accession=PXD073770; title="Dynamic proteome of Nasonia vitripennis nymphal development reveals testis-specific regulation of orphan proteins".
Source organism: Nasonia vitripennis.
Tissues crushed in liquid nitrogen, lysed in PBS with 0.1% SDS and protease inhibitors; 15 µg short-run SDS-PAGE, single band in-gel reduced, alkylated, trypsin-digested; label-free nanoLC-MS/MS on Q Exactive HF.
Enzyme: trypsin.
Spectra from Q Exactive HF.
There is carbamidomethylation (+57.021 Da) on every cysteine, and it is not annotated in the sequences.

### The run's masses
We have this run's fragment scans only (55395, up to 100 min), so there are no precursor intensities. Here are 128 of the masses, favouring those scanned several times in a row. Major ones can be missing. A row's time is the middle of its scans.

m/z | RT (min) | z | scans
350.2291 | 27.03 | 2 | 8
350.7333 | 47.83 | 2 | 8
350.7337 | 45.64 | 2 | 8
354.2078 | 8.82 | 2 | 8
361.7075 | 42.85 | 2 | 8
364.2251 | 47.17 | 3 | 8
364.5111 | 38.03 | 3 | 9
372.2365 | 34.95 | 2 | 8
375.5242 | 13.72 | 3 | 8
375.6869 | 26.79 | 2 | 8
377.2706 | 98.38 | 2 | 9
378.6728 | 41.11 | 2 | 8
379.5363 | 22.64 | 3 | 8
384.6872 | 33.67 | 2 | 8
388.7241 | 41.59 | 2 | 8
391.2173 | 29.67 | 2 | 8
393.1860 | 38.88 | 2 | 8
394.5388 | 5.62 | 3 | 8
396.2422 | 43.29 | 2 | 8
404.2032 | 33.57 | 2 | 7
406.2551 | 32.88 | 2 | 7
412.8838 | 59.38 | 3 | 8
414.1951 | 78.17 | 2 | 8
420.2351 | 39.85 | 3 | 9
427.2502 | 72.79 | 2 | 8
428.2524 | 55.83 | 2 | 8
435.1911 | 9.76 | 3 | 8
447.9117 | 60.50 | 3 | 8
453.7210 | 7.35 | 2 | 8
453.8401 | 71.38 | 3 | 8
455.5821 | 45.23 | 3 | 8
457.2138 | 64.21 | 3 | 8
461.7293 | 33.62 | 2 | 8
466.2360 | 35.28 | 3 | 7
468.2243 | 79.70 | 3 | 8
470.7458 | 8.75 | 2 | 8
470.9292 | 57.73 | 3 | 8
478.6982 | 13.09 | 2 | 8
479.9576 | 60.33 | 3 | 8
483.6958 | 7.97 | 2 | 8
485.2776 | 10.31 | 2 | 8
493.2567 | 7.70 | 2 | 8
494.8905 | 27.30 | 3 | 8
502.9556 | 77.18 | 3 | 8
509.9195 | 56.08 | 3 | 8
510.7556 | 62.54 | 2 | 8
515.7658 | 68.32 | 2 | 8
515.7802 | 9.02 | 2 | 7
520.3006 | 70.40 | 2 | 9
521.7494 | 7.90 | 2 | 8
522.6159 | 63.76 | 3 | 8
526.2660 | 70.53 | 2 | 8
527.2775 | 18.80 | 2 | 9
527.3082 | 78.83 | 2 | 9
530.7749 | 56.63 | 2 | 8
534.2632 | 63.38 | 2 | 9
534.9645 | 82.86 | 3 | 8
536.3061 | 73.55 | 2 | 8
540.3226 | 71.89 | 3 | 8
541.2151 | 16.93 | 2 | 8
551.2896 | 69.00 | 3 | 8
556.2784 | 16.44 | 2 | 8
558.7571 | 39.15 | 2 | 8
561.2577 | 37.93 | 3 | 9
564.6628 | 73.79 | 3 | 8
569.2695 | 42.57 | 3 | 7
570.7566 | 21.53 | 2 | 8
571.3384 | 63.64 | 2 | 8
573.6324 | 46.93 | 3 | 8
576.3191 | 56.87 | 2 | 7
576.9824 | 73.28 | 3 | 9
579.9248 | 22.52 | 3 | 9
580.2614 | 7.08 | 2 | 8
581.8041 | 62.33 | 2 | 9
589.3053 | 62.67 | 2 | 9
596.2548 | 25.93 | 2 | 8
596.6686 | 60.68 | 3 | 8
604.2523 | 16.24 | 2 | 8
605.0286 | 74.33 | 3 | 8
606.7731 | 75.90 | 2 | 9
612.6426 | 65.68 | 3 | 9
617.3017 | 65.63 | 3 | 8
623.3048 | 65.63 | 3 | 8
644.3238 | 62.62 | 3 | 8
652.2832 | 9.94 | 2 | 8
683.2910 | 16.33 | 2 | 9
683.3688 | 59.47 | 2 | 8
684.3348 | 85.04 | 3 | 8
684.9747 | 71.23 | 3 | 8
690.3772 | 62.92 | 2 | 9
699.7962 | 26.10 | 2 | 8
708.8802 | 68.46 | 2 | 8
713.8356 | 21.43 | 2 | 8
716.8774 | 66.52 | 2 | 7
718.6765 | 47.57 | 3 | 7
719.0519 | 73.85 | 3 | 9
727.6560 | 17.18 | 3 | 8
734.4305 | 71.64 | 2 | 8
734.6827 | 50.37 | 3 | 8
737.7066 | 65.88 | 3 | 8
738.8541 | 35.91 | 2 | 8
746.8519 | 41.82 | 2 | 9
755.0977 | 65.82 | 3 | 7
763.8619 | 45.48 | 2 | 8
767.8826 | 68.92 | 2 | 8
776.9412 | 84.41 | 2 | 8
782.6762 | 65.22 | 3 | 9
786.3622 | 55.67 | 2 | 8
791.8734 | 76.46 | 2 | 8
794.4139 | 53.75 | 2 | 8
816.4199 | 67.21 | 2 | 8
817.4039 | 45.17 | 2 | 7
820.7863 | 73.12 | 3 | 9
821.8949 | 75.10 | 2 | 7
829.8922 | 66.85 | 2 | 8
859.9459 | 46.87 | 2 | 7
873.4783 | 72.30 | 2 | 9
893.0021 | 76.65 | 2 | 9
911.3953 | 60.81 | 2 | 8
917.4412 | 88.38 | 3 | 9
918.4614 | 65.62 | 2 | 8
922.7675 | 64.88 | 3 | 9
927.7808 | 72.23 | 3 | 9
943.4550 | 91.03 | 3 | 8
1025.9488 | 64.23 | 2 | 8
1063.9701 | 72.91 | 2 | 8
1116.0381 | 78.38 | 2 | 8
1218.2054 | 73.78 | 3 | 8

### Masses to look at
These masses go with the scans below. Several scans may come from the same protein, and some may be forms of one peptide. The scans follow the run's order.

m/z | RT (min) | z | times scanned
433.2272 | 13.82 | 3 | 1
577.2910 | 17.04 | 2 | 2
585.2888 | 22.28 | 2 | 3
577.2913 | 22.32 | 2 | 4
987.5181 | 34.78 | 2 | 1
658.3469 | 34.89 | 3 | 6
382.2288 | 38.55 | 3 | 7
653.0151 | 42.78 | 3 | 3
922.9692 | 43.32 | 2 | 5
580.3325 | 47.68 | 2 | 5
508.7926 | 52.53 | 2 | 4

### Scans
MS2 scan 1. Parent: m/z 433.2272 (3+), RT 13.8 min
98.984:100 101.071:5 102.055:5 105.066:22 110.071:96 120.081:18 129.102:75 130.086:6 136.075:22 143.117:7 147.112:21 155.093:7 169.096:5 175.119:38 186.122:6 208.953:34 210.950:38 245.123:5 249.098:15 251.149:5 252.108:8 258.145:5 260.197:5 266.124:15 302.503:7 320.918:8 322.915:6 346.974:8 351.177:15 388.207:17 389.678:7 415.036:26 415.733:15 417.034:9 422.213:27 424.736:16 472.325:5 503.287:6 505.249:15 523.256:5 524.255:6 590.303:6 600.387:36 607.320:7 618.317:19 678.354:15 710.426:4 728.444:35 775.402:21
Interpretation: HNVATPANW[Dioxidation]KK
Conf.: 0.85
Also possible: something else (confidence 0.15)
Peak identities:
ion	m/z
Imm-H	110.071
y1-H2O	129.102
y1-NH3	130.086
y1	147.112
b2	252.108
b3	351.177
y6^2	388.207
b4	422.213
b5-H2O	505.249
b5	523.256
y4	607.320
y5	678.354
y6	775.402

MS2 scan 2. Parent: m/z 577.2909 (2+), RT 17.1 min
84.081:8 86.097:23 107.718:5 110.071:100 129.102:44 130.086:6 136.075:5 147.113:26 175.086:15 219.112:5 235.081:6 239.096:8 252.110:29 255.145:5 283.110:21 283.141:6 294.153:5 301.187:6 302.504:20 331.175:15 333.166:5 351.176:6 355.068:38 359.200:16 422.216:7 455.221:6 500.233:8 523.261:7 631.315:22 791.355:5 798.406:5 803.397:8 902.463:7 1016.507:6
Relative to scan 1, the neutral mass is about 144.09 Da lighter. The peaks in common include scan 1's b2, b3, b4, b5 and y1. Shifted by that mass: scan 1's y6 to 631.315 (y5 here).
Interpretation: HNVATPANW[Oxidation]K
Conf.: 0.75
Also possible: something else (confidence 0.25)
Peak identities:
ion	m/z
Imm-K-NH3	84.081
Imm-H	110.071
y1-H2O	129.102
y1-NH3	130.086
y1	147.113
b2-NH3	235.081
b2	252.110
int PAN	283.141
y2-H2O	331.175
b3-H2O	333.166
b3	351.176
b4	422.216
b5	523.261
y5	631.315
y7	803.397
y8	902.463
y9	1016.507

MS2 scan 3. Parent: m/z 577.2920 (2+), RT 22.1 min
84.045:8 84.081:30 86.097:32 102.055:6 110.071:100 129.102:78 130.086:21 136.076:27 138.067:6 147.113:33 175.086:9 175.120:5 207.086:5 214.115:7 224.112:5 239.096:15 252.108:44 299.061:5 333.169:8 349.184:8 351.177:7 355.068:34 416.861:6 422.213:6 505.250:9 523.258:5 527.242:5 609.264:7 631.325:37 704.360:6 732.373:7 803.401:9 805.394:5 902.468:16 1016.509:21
Compared with scan 1, the neutral mass is about 144.09 Da lighter. Shared peaks include that scan's b2, b3, b4, b5 and y1. Shifted by that mass: that scan's y6 to 631.325 (y5 here).
Interpretation: HNVATPANW[Oxidation]K
Conf.: 0.90
Also possible: none close
Peak identities:
ion	m/z
Imm-K-NH3	84.081
Imm-H	110.071
y1-H2O	129.102
y1-NH3	130.086
y1	147.113
a2	224.112
b2	252.108
b3-H2O	333.169
y2	349.184
b3	351.177
b4	422.213
b5-H2O	505.250
b5	523.258
y5	631.325
y6	732.373
y7	803.401
b8	805.394
y8	902.468
y9	1016.509

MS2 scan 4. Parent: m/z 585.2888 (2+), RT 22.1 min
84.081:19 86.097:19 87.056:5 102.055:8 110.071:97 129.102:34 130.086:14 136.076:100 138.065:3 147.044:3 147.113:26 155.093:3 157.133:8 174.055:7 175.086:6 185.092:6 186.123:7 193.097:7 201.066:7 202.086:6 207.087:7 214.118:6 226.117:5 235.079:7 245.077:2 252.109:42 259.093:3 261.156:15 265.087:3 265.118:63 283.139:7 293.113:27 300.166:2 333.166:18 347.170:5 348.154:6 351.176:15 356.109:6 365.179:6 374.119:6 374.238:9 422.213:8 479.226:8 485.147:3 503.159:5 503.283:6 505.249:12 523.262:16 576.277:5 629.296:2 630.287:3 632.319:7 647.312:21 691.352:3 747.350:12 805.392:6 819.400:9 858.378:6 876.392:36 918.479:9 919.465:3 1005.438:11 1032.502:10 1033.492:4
Compared with scan 1, this peptide measures about 128.10 Da lighter. Shared peaks include that scan's b2, b3, b4, b5 and y1. Moved by the same mass: scan 1's y4 to 479.226 (y3 here), y6 to 647.312 (y5 here).
Interpretation: HNVATPANW[Dioxidation]K
Conf.: 0.90
Also possible: none close
Peak identities:
ion	m/z
Imm-K-NH3	84.081
Imm-N	87.056
Imm-H	110.071
y1-H2O	129.102
y1-NH3	130.086
y1	147.113
int NV-CO	186.123
int NV	214.118
b2-NH3	235.079
b2	252.109
int PAN	283.139
b3-H2O	333.166
y2-H2O	347.170
y2-NH3	348.154
b3	351.176
y2	365.179
b4	422.213
y3	479.226
b5-H2O	505.249
b5	523.262
parent-H2O^2	576.277
y5-NH3	630.287
y5	647.312
b7	691.352
b8	805.392
y7	819.400
b9-H2O	1005.438
y9	1032.502

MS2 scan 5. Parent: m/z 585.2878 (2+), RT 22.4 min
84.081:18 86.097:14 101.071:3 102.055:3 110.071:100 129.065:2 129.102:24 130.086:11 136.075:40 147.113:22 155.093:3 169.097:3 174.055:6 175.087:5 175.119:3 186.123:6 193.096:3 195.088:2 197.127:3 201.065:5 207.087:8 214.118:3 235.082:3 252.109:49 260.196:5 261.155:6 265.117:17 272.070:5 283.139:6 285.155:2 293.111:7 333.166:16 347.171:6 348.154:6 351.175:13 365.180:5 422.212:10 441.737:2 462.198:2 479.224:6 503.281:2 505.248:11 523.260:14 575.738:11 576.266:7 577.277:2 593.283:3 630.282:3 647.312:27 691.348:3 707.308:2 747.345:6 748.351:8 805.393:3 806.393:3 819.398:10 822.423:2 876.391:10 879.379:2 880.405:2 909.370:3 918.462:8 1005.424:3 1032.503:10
Same precursor as scan 4 and at about the same time. Shared peaks include that scan's b7, b8, y1, y2, y3, y5, y7 and y9.
Interpretation: HNVATPANW[Dioxidation]K
Conf.: 0.90
Also possible: none close
Peak identities:
ion	m/z
Imm-K-NH3	84.081
Imm-H	110.071
y1-H2O	129.102
y1-NH3	130.086
y1	147.113
int PA	169.097
int NV-CO	186.123
int NV	214.118
b2-NH3	235.082
b2	252.109
int PAN	283.139
int NVA	285.155
b3-H2O	333.166
y2-H2O	347.171
y2-NH3	348.154
b3	351.175
y2	365.180
b4	422.212
y3-NH3	462.198
y3	479.224
b5-H2O	505.248
b5	523.260
y5-NH3	630.282
y5	647.312
b7	691.348
y6	748.351
b8	805.393
b8+i	806.393
y7	819.398
y8	918.462
y9	1032.503

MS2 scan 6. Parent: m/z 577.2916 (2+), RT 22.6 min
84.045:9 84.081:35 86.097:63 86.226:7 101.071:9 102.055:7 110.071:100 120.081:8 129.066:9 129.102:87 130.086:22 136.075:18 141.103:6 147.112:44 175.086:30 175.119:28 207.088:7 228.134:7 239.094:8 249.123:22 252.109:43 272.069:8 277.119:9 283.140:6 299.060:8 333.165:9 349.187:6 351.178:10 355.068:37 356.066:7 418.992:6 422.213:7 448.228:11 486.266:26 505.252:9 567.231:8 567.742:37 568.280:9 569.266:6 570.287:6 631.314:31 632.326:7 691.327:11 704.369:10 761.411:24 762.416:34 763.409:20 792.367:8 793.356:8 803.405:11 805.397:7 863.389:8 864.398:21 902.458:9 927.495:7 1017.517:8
Same precursor as scan 3. Shared peaks include that scan's b3, b4, b8, y1, y2, y5, y7 and y8.
Interpretation: HNVATPANW[Oxidation]K
Conf.: 0.90
Also possible: none close
Peak identities:
ion	m/z
Imm-K-NH3	84.081
Imm-H	110.071
y1-H2O	129.102
y1-NH3	130.086
y1	147.112
b2	252.109
int PAN	283.140
b3-H2O	333.165
y2	349.187
b3	351.178
b4	422.213
b5-H2O	505.252
parent-H2O^2	568.280
y5	631.314
y7	803.405
b8	805.397
y8	902.458

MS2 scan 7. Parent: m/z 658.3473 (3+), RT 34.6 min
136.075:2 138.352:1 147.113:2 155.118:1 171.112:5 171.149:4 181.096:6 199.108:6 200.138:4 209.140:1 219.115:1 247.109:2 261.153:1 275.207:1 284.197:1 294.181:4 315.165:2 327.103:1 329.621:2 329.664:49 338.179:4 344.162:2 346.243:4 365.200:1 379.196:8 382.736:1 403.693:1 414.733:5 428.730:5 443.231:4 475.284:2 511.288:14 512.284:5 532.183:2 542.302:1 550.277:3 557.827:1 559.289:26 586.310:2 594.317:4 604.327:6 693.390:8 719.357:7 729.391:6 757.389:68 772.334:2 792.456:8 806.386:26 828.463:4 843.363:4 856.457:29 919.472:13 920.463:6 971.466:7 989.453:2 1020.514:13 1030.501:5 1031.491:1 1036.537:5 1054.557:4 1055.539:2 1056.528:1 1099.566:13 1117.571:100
Interpretation: KGEPVM[Oxidation]VVPTISDEEAKK
Conf.: 0.99
Also possible: none close
Peak identities:
ion	m/z
y1	147.113
int PT-CO	171.112
int PT-H2O	181.096
int PT	199.108
int AK	200.138
int VM[Oxidation]-CO	219.115
int VM[Oxidation]	247.109
y2	275.207
b3	315.165
b6^2	329.664
int PVM[Oxidation]	344.162
y3	346.243
b7^2	379.196
y7^2	403.693
b8^2	428.730
int PVM[Oxidation]V	443.231
y4	475.284
b5	511.288
int PVM[Oxidation]VV	542.302
y10-H2O^2	550.277
y10^2	559.289
y5	604.327
b7-CH4SO	693.390
y6	719.357
a7	729.391
b7	757.389
b8-CH4SO	792.456
y7	806.386
a8	828.463
b8	856.457
y8	919.472
y9	1020.514
b10-H2O	1036.537
b10	1054.557
y10-H2O	1099.566
y10	1117.571

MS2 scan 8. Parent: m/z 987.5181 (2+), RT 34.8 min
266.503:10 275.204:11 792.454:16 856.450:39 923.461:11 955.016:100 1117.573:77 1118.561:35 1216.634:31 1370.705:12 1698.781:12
Interpretation: KGEPVM[Oxidation]VVPTISDEEAKK as its M+1 isotope
Conf.: 0.60
Also possible: something else (confidence 0.40)
Peak identities:
ion	m/z
y2	275.204
b8	856.450
parent-CH4SO^2	955.016
y10	1117.573
y11	1216.634

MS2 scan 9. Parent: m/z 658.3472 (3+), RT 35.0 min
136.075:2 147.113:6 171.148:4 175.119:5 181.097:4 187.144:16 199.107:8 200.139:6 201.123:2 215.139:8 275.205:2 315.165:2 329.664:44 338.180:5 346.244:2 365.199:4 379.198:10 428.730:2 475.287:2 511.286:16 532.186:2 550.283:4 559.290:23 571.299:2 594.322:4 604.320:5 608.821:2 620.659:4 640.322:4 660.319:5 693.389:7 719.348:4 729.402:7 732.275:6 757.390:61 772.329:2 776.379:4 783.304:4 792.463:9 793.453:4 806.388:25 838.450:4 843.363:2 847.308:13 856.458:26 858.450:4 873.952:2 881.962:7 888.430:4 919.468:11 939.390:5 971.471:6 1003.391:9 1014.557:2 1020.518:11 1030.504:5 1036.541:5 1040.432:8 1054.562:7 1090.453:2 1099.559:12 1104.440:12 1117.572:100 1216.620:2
The same precursor as scan 7 and at about the same time. The peaks in common include scan 7's y3, y4, y6, y7, y8, y9, y10 and y10^2.
Interpretation: KGEPVM[Oxidation]VVPTISDEEAKK
Conf.: 0.99
Also possible: none close
Peak identities:
ion	m/z
y1	147.113
int PT-H2O	181.097
int TI-CO	187.144
int PT	199.107
int AK	200.139
int IS	201.123
int TI	215.139
y2	275.205
b3	315.165
b6^2	329.664
y3	346.244
b7^2	379.198
b8^2	428.730
y4	475.287
b5	511.286
y10-H2O^2	550.283
y10^2	559.290
b6-CH4SO	594.322
y11^2	608.821
b7-CH4SO	693.389
y6	719.348
b7	757.390
b8-CH4SO	792.463
y7	806.388
b8-H2O	838.450
b8	856.458
y8	919.468
y9	1020.518
b10-H2O	1036.541
b10	1054.562
y10-H2O	1099.559
y10	1117.572

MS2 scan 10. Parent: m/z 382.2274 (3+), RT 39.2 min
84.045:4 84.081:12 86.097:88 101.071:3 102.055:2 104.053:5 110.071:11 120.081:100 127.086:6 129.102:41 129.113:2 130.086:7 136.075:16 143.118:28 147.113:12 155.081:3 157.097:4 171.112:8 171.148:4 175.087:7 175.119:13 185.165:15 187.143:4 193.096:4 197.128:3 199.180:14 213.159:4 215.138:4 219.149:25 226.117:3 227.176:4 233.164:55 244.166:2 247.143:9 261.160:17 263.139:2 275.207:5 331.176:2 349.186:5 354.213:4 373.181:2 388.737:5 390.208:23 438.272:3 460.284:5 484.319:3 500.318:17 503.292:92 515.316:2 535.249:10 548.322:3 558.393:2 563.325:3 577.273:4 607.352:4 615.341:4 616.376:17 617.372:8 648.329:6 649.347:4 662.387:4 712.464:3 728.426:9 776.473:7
Interpretation: AVFVIDPQKK
Conf.: 0.99
Also possible: none close
Peak identities:
ion	m/z
Imm-Q-NH3	84.045
Imm-K-NH3	84.081
Imm-L/I	86.097
Imm-Q	101.071
Imm-F	120.081
y1-H2O	129.102
y1-NH3	130.086
a2	143.118
y1	147.113
b2	171.112
y2	275.207
int PQK	354.213
y4	500.318
y5	615.341
y6	728.426

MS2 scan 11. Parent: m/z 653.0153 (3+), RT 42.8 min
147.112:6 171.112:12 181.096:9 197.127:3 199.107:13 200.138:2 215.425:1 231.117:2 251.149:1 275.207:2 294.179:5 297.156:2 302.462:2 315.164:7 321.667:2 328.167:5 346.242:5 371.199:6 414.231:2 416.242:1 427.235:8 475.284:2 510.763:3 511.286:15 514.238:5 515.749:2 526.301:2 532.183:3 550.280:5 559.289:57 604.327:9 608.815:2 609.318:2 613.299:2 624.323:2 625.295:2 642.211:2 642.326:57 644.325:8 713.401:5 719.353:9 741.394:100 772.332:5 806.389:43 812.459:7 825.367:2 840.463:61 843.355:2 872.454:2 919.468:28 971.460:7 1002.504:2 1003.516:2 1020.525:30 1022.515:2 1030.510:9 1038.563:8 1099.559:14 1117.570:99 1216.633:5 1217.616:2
Relative to scan 9, this peptide measures about 16.00 Da lighter. The peaks in common include scan 9's y3, y4, y6, y7, y8, y9, y10 and y10^2. Shifted by that mass, divided by the ion's charge: scan 9's b6^2 to 321.667, b7 to 741.394, b7^2 to 371.199, b8 to 840.463, b10 to 1038.563.
Interpretation: KGEPVMVVPTISDEEAKK
Conf.: 0.99
Also possible: none close
Peak identities:
ion	m/z
y1	147.112
int PT-CO	171.112
int PT-H2O	181.096
int PV	197.127
int PT	199.107
int AK	200.138
int VM	231.117
y2	275.207
b3-H2O	297.156
b3	315.164
b6^2	321.667
int PVM	328.167
y3	346.242
b7^2	371.199
int PVMV	427.235
y4	475.284
y9^2	510.763
b5	511.286
int PVMVV	526.301
y10-H2O^2	550.280
y10^2	559.289
y5	604.327
b6-H2O	624.323
b6-NH3	625.295
b6	642.326
a7	713.401
y6	719.353
b7	741.394
y7	806.389
b8	840.463
y8	919.468
y9-H2O	1002.504
y9-H2O+i	1003.516
y9	1020.525
b10	1038.563
y10-H2O	1099.559
y10	1117.570
y11	1216.633

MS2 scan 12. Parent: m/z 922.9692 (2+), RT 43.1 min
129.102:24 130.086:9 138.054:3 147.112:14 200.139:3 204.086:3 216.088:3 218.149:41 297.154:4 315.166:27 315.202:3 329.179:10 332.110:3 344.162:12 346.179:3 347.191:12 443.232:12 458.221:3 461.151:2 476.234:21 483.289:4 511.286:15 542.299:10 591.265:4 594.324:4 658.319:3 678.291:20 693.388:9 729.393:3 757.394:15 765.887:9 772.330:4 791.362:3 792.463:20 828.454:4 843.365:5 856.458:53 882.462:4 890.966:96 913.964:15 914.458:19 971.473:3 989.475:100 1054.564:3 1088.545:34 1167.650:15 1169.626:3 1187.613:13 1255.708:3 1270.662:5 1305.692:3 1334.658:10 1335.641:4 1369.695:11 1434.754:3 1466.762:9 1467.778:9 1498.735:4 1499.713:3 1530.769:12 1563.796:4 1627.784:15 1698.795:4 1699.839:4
Against scan 9, this peptide measures about 128.10 Da lighter. Shared peaks include scan 9's b3, b5, b7, b8, b10 and y1. Shifted by that mass: that scan's y3 to 218.149 (y2 here), y4 to 347.191 (y3 here), y6 to 591.265 (y5 here), y7 to 678.291 (y6 here), y10 to 989.475 (y9 here).
Interpretation: KGEPVM[Oxidation]VVPTISDEEAK
Conf.: 0.99
Also possible: none close
Peak identities:
ion	m/z
y1-H2O	129.102
y1-NH3	130.086
y1	147.112
y2-H2O	200.139
y2	218.149
b3-H2O	297.154
b3	315.166
y3-H2O	329.179
int SDE	332.110
int PVM[Oxidation]	344.162
int VM[Oxidation]V	346.179
y3	347.191
int PVM[Oxidation]V	443.232
y4-H2O	458.221
int SDEE	461.151
y4	476.234
a5	483.289
b5	511.286
int PVM[Oxidation]VV	542.299
y5	591.265
b6-CH4SO	594.324
b6	658.319
y6	678.291
b7-CH4SO	693.388
a7	729.393
b7	757.394
y14^2	765.887
b8-CH4SO	792.463
b8	856.458
parent-CH4SO^2	890.966
parent-H2O^2	913.964
parent-NH3^2	914.458
y9-H2O	971.473
y9	989.475
b10	1054.564
y10	1088.545
b11	1167.650
y11	1187.613
y12	1334.658
b13	1369.695
y14-CH4SO	1466.762
y14-CH4SO+i	1467.778
b14	1498.735
y14	1530.769
b15-CH4SO	1563.796
b15	1627.784

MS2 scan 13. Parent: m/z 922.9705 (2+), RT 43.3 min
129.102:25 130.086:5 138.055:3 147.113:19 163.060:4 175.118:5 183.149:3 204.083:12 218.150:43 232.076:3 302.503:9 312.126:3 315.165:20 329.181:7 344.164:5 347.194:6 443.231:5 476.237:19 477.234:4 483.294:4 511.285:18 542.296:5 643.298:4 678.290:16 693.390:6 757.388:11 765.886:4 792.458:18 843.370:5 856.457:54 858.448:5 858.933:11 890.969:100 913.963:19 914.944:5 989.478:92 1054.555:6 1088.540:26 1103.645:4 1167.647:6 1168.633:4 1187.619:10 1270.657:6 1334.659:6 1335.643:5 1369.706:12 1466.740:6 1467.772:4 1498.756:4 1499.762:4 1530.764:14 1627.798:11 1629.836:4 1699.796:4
The same precursor as scan 12 and at about the same time. The peaks in common include scan 12's y4, y6, y9, y10, y11, y12, y14 and y14^2.
Interpretation: KGEPVM[Oxidation]VVPTISDEEAK
Conf.: 0.99
Also possible: none close
Peak identities:
ion	m/z
y1-H2O	129.102
y1-NH3	130.086
y1	147.113
y2	218.150
b3	315.165
y3-H2O	329.181
int PVM[Oxidation]	344.164
y3	347.194
int PVM[Oxidation]V	443.231
y4	476.237
a5	483.294
b5	511.285
y6	678.290
b7-CH4SO	693.390
b7	757.388
y14^2	765.886
b8-CH4SO	792.458
b8	856.457
y16^2	858.933
parent-CH4SO^2	890.969
parent-H2O^2	913.963
y9	989.478
b10	1054.555
y10	1088.540
b11-CH4SO	1103.645
b11	1167.647
y11	1187.619
y12-CH4SO	1270.657
y12	1334.659
b13	1369.706
b14	1498.756
b14+i	1499.762
y14	1530.764
b15	1627.798
y16-NH3	1699.796

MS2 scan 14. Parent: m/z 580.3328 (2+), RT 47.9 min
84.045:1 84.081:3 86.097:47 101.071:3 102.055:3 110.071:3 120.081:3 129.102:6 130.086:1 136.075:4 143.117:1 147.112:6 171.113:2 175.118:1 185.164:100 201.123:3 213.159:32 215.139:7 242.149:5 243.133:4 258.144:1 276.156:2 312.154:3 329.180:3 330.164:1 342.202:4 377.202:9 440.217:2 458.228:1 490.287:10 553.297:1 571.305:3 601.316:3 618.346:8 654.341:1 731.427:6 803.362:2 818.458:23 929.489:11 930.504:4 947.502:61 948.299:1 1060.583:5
Interpretation: VIESLQLTEK
Conf.: 0.99
Also possible: none close
Peak identities:
ion	m/z
Imm-E-H2O	84.045
Imm-K-NH3	84.081
Imm-L/I	86.097
Imm-Q	101.071
Imm-E	102.055
y1-H2O	129.102
y1-NH3	130.086
y1	147.112
a2	185.164
int SL	201.123
b2	213.159
int LT	215.139
int LQ	242.149
int IE	243.133
y2-H2O	258.144
y2	276.156
int IES-H2O	312.154
int SLQ	329.180
int IES	330.164
b3	342.202
y3	377.202
y4	490.287
y5-NH3	601.316
y5	618.346
y6	731.427
y7	818.458
y8-H2O	929.489
y8	947.502
y9	1060.583

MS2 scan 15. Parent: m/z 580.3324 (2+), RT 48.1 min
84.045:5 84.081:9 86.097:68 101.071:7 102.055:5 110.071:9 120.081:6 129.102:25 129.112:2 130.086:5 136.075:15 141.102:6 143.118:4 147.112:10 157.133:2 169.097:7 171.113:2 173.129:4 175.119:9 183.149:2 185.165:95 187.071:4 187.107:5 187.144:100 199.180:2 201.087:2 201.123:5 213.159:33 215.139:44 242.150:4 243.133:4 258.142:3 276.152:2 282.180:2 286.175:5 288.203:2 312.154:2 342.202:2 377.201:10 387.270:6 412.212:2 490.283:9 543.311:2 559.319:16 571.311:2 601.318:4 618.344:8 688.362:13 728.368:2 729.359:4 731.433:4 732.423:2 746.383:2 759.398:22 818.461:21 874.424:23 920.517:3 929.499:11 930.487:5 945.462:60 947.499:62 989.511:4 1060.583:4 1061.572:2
Same precursor as scan 14 and at about the same time. Shared peaks include scan 14's y2, y3, y4, y5, y6, y7, y8 and y9.
Interpretation: VIESLQLTEK
Conf.: 0.99
Also possible: none close
Peak identities:
ion	m/z
Imm-E-H2O	84.045
Imm-K-NH3	84.081
Imm-L/I	86.097
Imm-Q	101.071
Imm-E	102.055
y1-H2O	129.102
y1-NH3	130.086
y1	147.112
int SL-CO	173.129
a2	185.165
int SL	201.123
b2	213.159
int LQ	242.150
int IE	243.133
y2-H2O	258.142
y2	276.152
b3	342.202
y3	377.201
y4	490.283
y5-NH3	601.318
y5	618.344
y6	731.433
y7	818.461
y8-H2O	929.499
y8-NH3	930.487
y8	947.499
y9	1060.583
Likely interfering peptide: TLADAEGDVLR [z=2] - y1 175.119, b2 215.139, b3 286.175, y2 288.203, y3 387.270, y5 559.319, y6 688.362, y7 759.398, y8 874.424, y9 945.462

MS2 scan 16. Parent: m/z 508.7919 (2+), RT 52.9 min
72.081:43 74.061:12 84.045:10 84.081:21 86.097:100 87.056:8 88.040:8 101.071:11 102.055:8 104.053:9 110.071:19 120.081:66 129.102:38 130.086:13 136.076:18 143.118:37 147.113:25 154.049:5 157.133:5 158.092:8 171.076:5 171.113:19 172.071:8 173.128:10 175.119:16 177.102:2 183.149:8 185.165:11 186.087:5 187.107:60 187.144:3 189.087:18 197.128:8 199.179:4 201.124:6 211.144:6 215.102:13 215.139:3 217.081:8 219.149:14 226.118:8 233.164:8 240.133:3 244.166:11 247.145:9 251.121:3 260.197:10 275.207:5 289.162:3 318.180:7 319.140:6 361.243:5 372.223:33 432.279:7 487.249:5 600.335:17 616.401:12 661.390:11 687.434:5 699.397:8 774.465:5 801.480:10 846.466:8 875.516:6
Relative to scan 10, this peptide measures about 128.09 Da lighter. Recurring here: scan 10's b2 and y1. Moved by the same mass: that scan's y4 to 372.223 (y3 here), y5 to 487.249 (y4 here), y6 to 600.335 (y5 here).
Interpretation: AVFVIDPQK
Conf.: 0.99
Also possible: none close
Peak identities:
ion	m/z
Imm-V	72.081
Imm-Q-NH3	84.045
Imm-K-NH3	84.081
Imm-L/I	86.097
Imm-D	88.040
Imm-Q	101.071
Imm-F	120.081
y1-H2O	129.102
y1-NH3	130.086
a2	143.118
y1	147.113
b2	171.113
int VF-CO	219.149
int PQ	226.118
int VF	247.145
b3	318.180
y3	372.223
y4	487.249
y5	600.335
y6	699.397
y7	846.466

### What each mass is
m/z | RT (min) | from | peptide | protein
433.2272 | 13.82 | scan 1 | HNVATPANW[Dioxidation]KK | 1-Cys peroxiredoxin (A0A7M7H1T5)
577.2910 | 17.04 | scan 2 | HNVATPANW[Oxidation]K (uncertain) | 1-Cys peroxiredoxin (A0A7M7H1T5), if the peptide is right
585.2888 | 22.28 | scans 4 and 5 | HNVATPANW[Dioxidation]K | 1-Cys peroxiredoxin (A0A7M7H1T5)
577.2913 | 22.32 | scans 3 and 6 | HNVATPANW[Oxidation]K | 1-Cys peroxiredoxin (A0A7M7H1T5)
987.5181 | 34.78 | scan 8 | KGEPVM[Oxidation]VVPTISDEEAKK as its M+1 isotope (uncertain) | 1-Cys peroxiredoxin (A0A7M7H1T5), if the peptide is right
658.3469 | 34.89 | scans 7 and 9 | KGEPVM[Oxidation]VVPTISDEEAKK | 1-Cys peroxiredoxin (A0A7M7H1T5)
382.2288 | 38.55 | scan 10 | AVFVIDPQKK | 1-Cys peroxiredoxin (A0A7M7H1T5)
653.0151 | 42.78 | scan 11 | KGEPVMVVPTISDEEAKK | 1-Cys peroxiredoxin (A0A7M7H1T5)
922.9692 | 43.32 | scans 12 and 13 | KGEPVM[Oxidation]VVPTISDEEAK | 1-Cys peroxiredoxin (A0A7M7H1T5)
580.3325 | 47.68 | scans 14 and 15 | VIESLQLTEK | 1-Cys peroxiredoxin (A0A7M7H1T5)
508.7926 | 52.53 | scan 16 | AVFVIDPQK | 1-Cys peroxiredoxin (A0A7M7H1T5)

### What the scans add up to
- Scans 1, 3, 4, 5, 6, 7, 9, 10, 11, 12, 13, 14, 15 and 16: 7 peptides of 1-Cys peroxiredoxin (100117827, A0A7M7H1T5). These scans cover residues 129-138 and 159-196 of its 223 residues. Scans 2 and 8 may belong here too.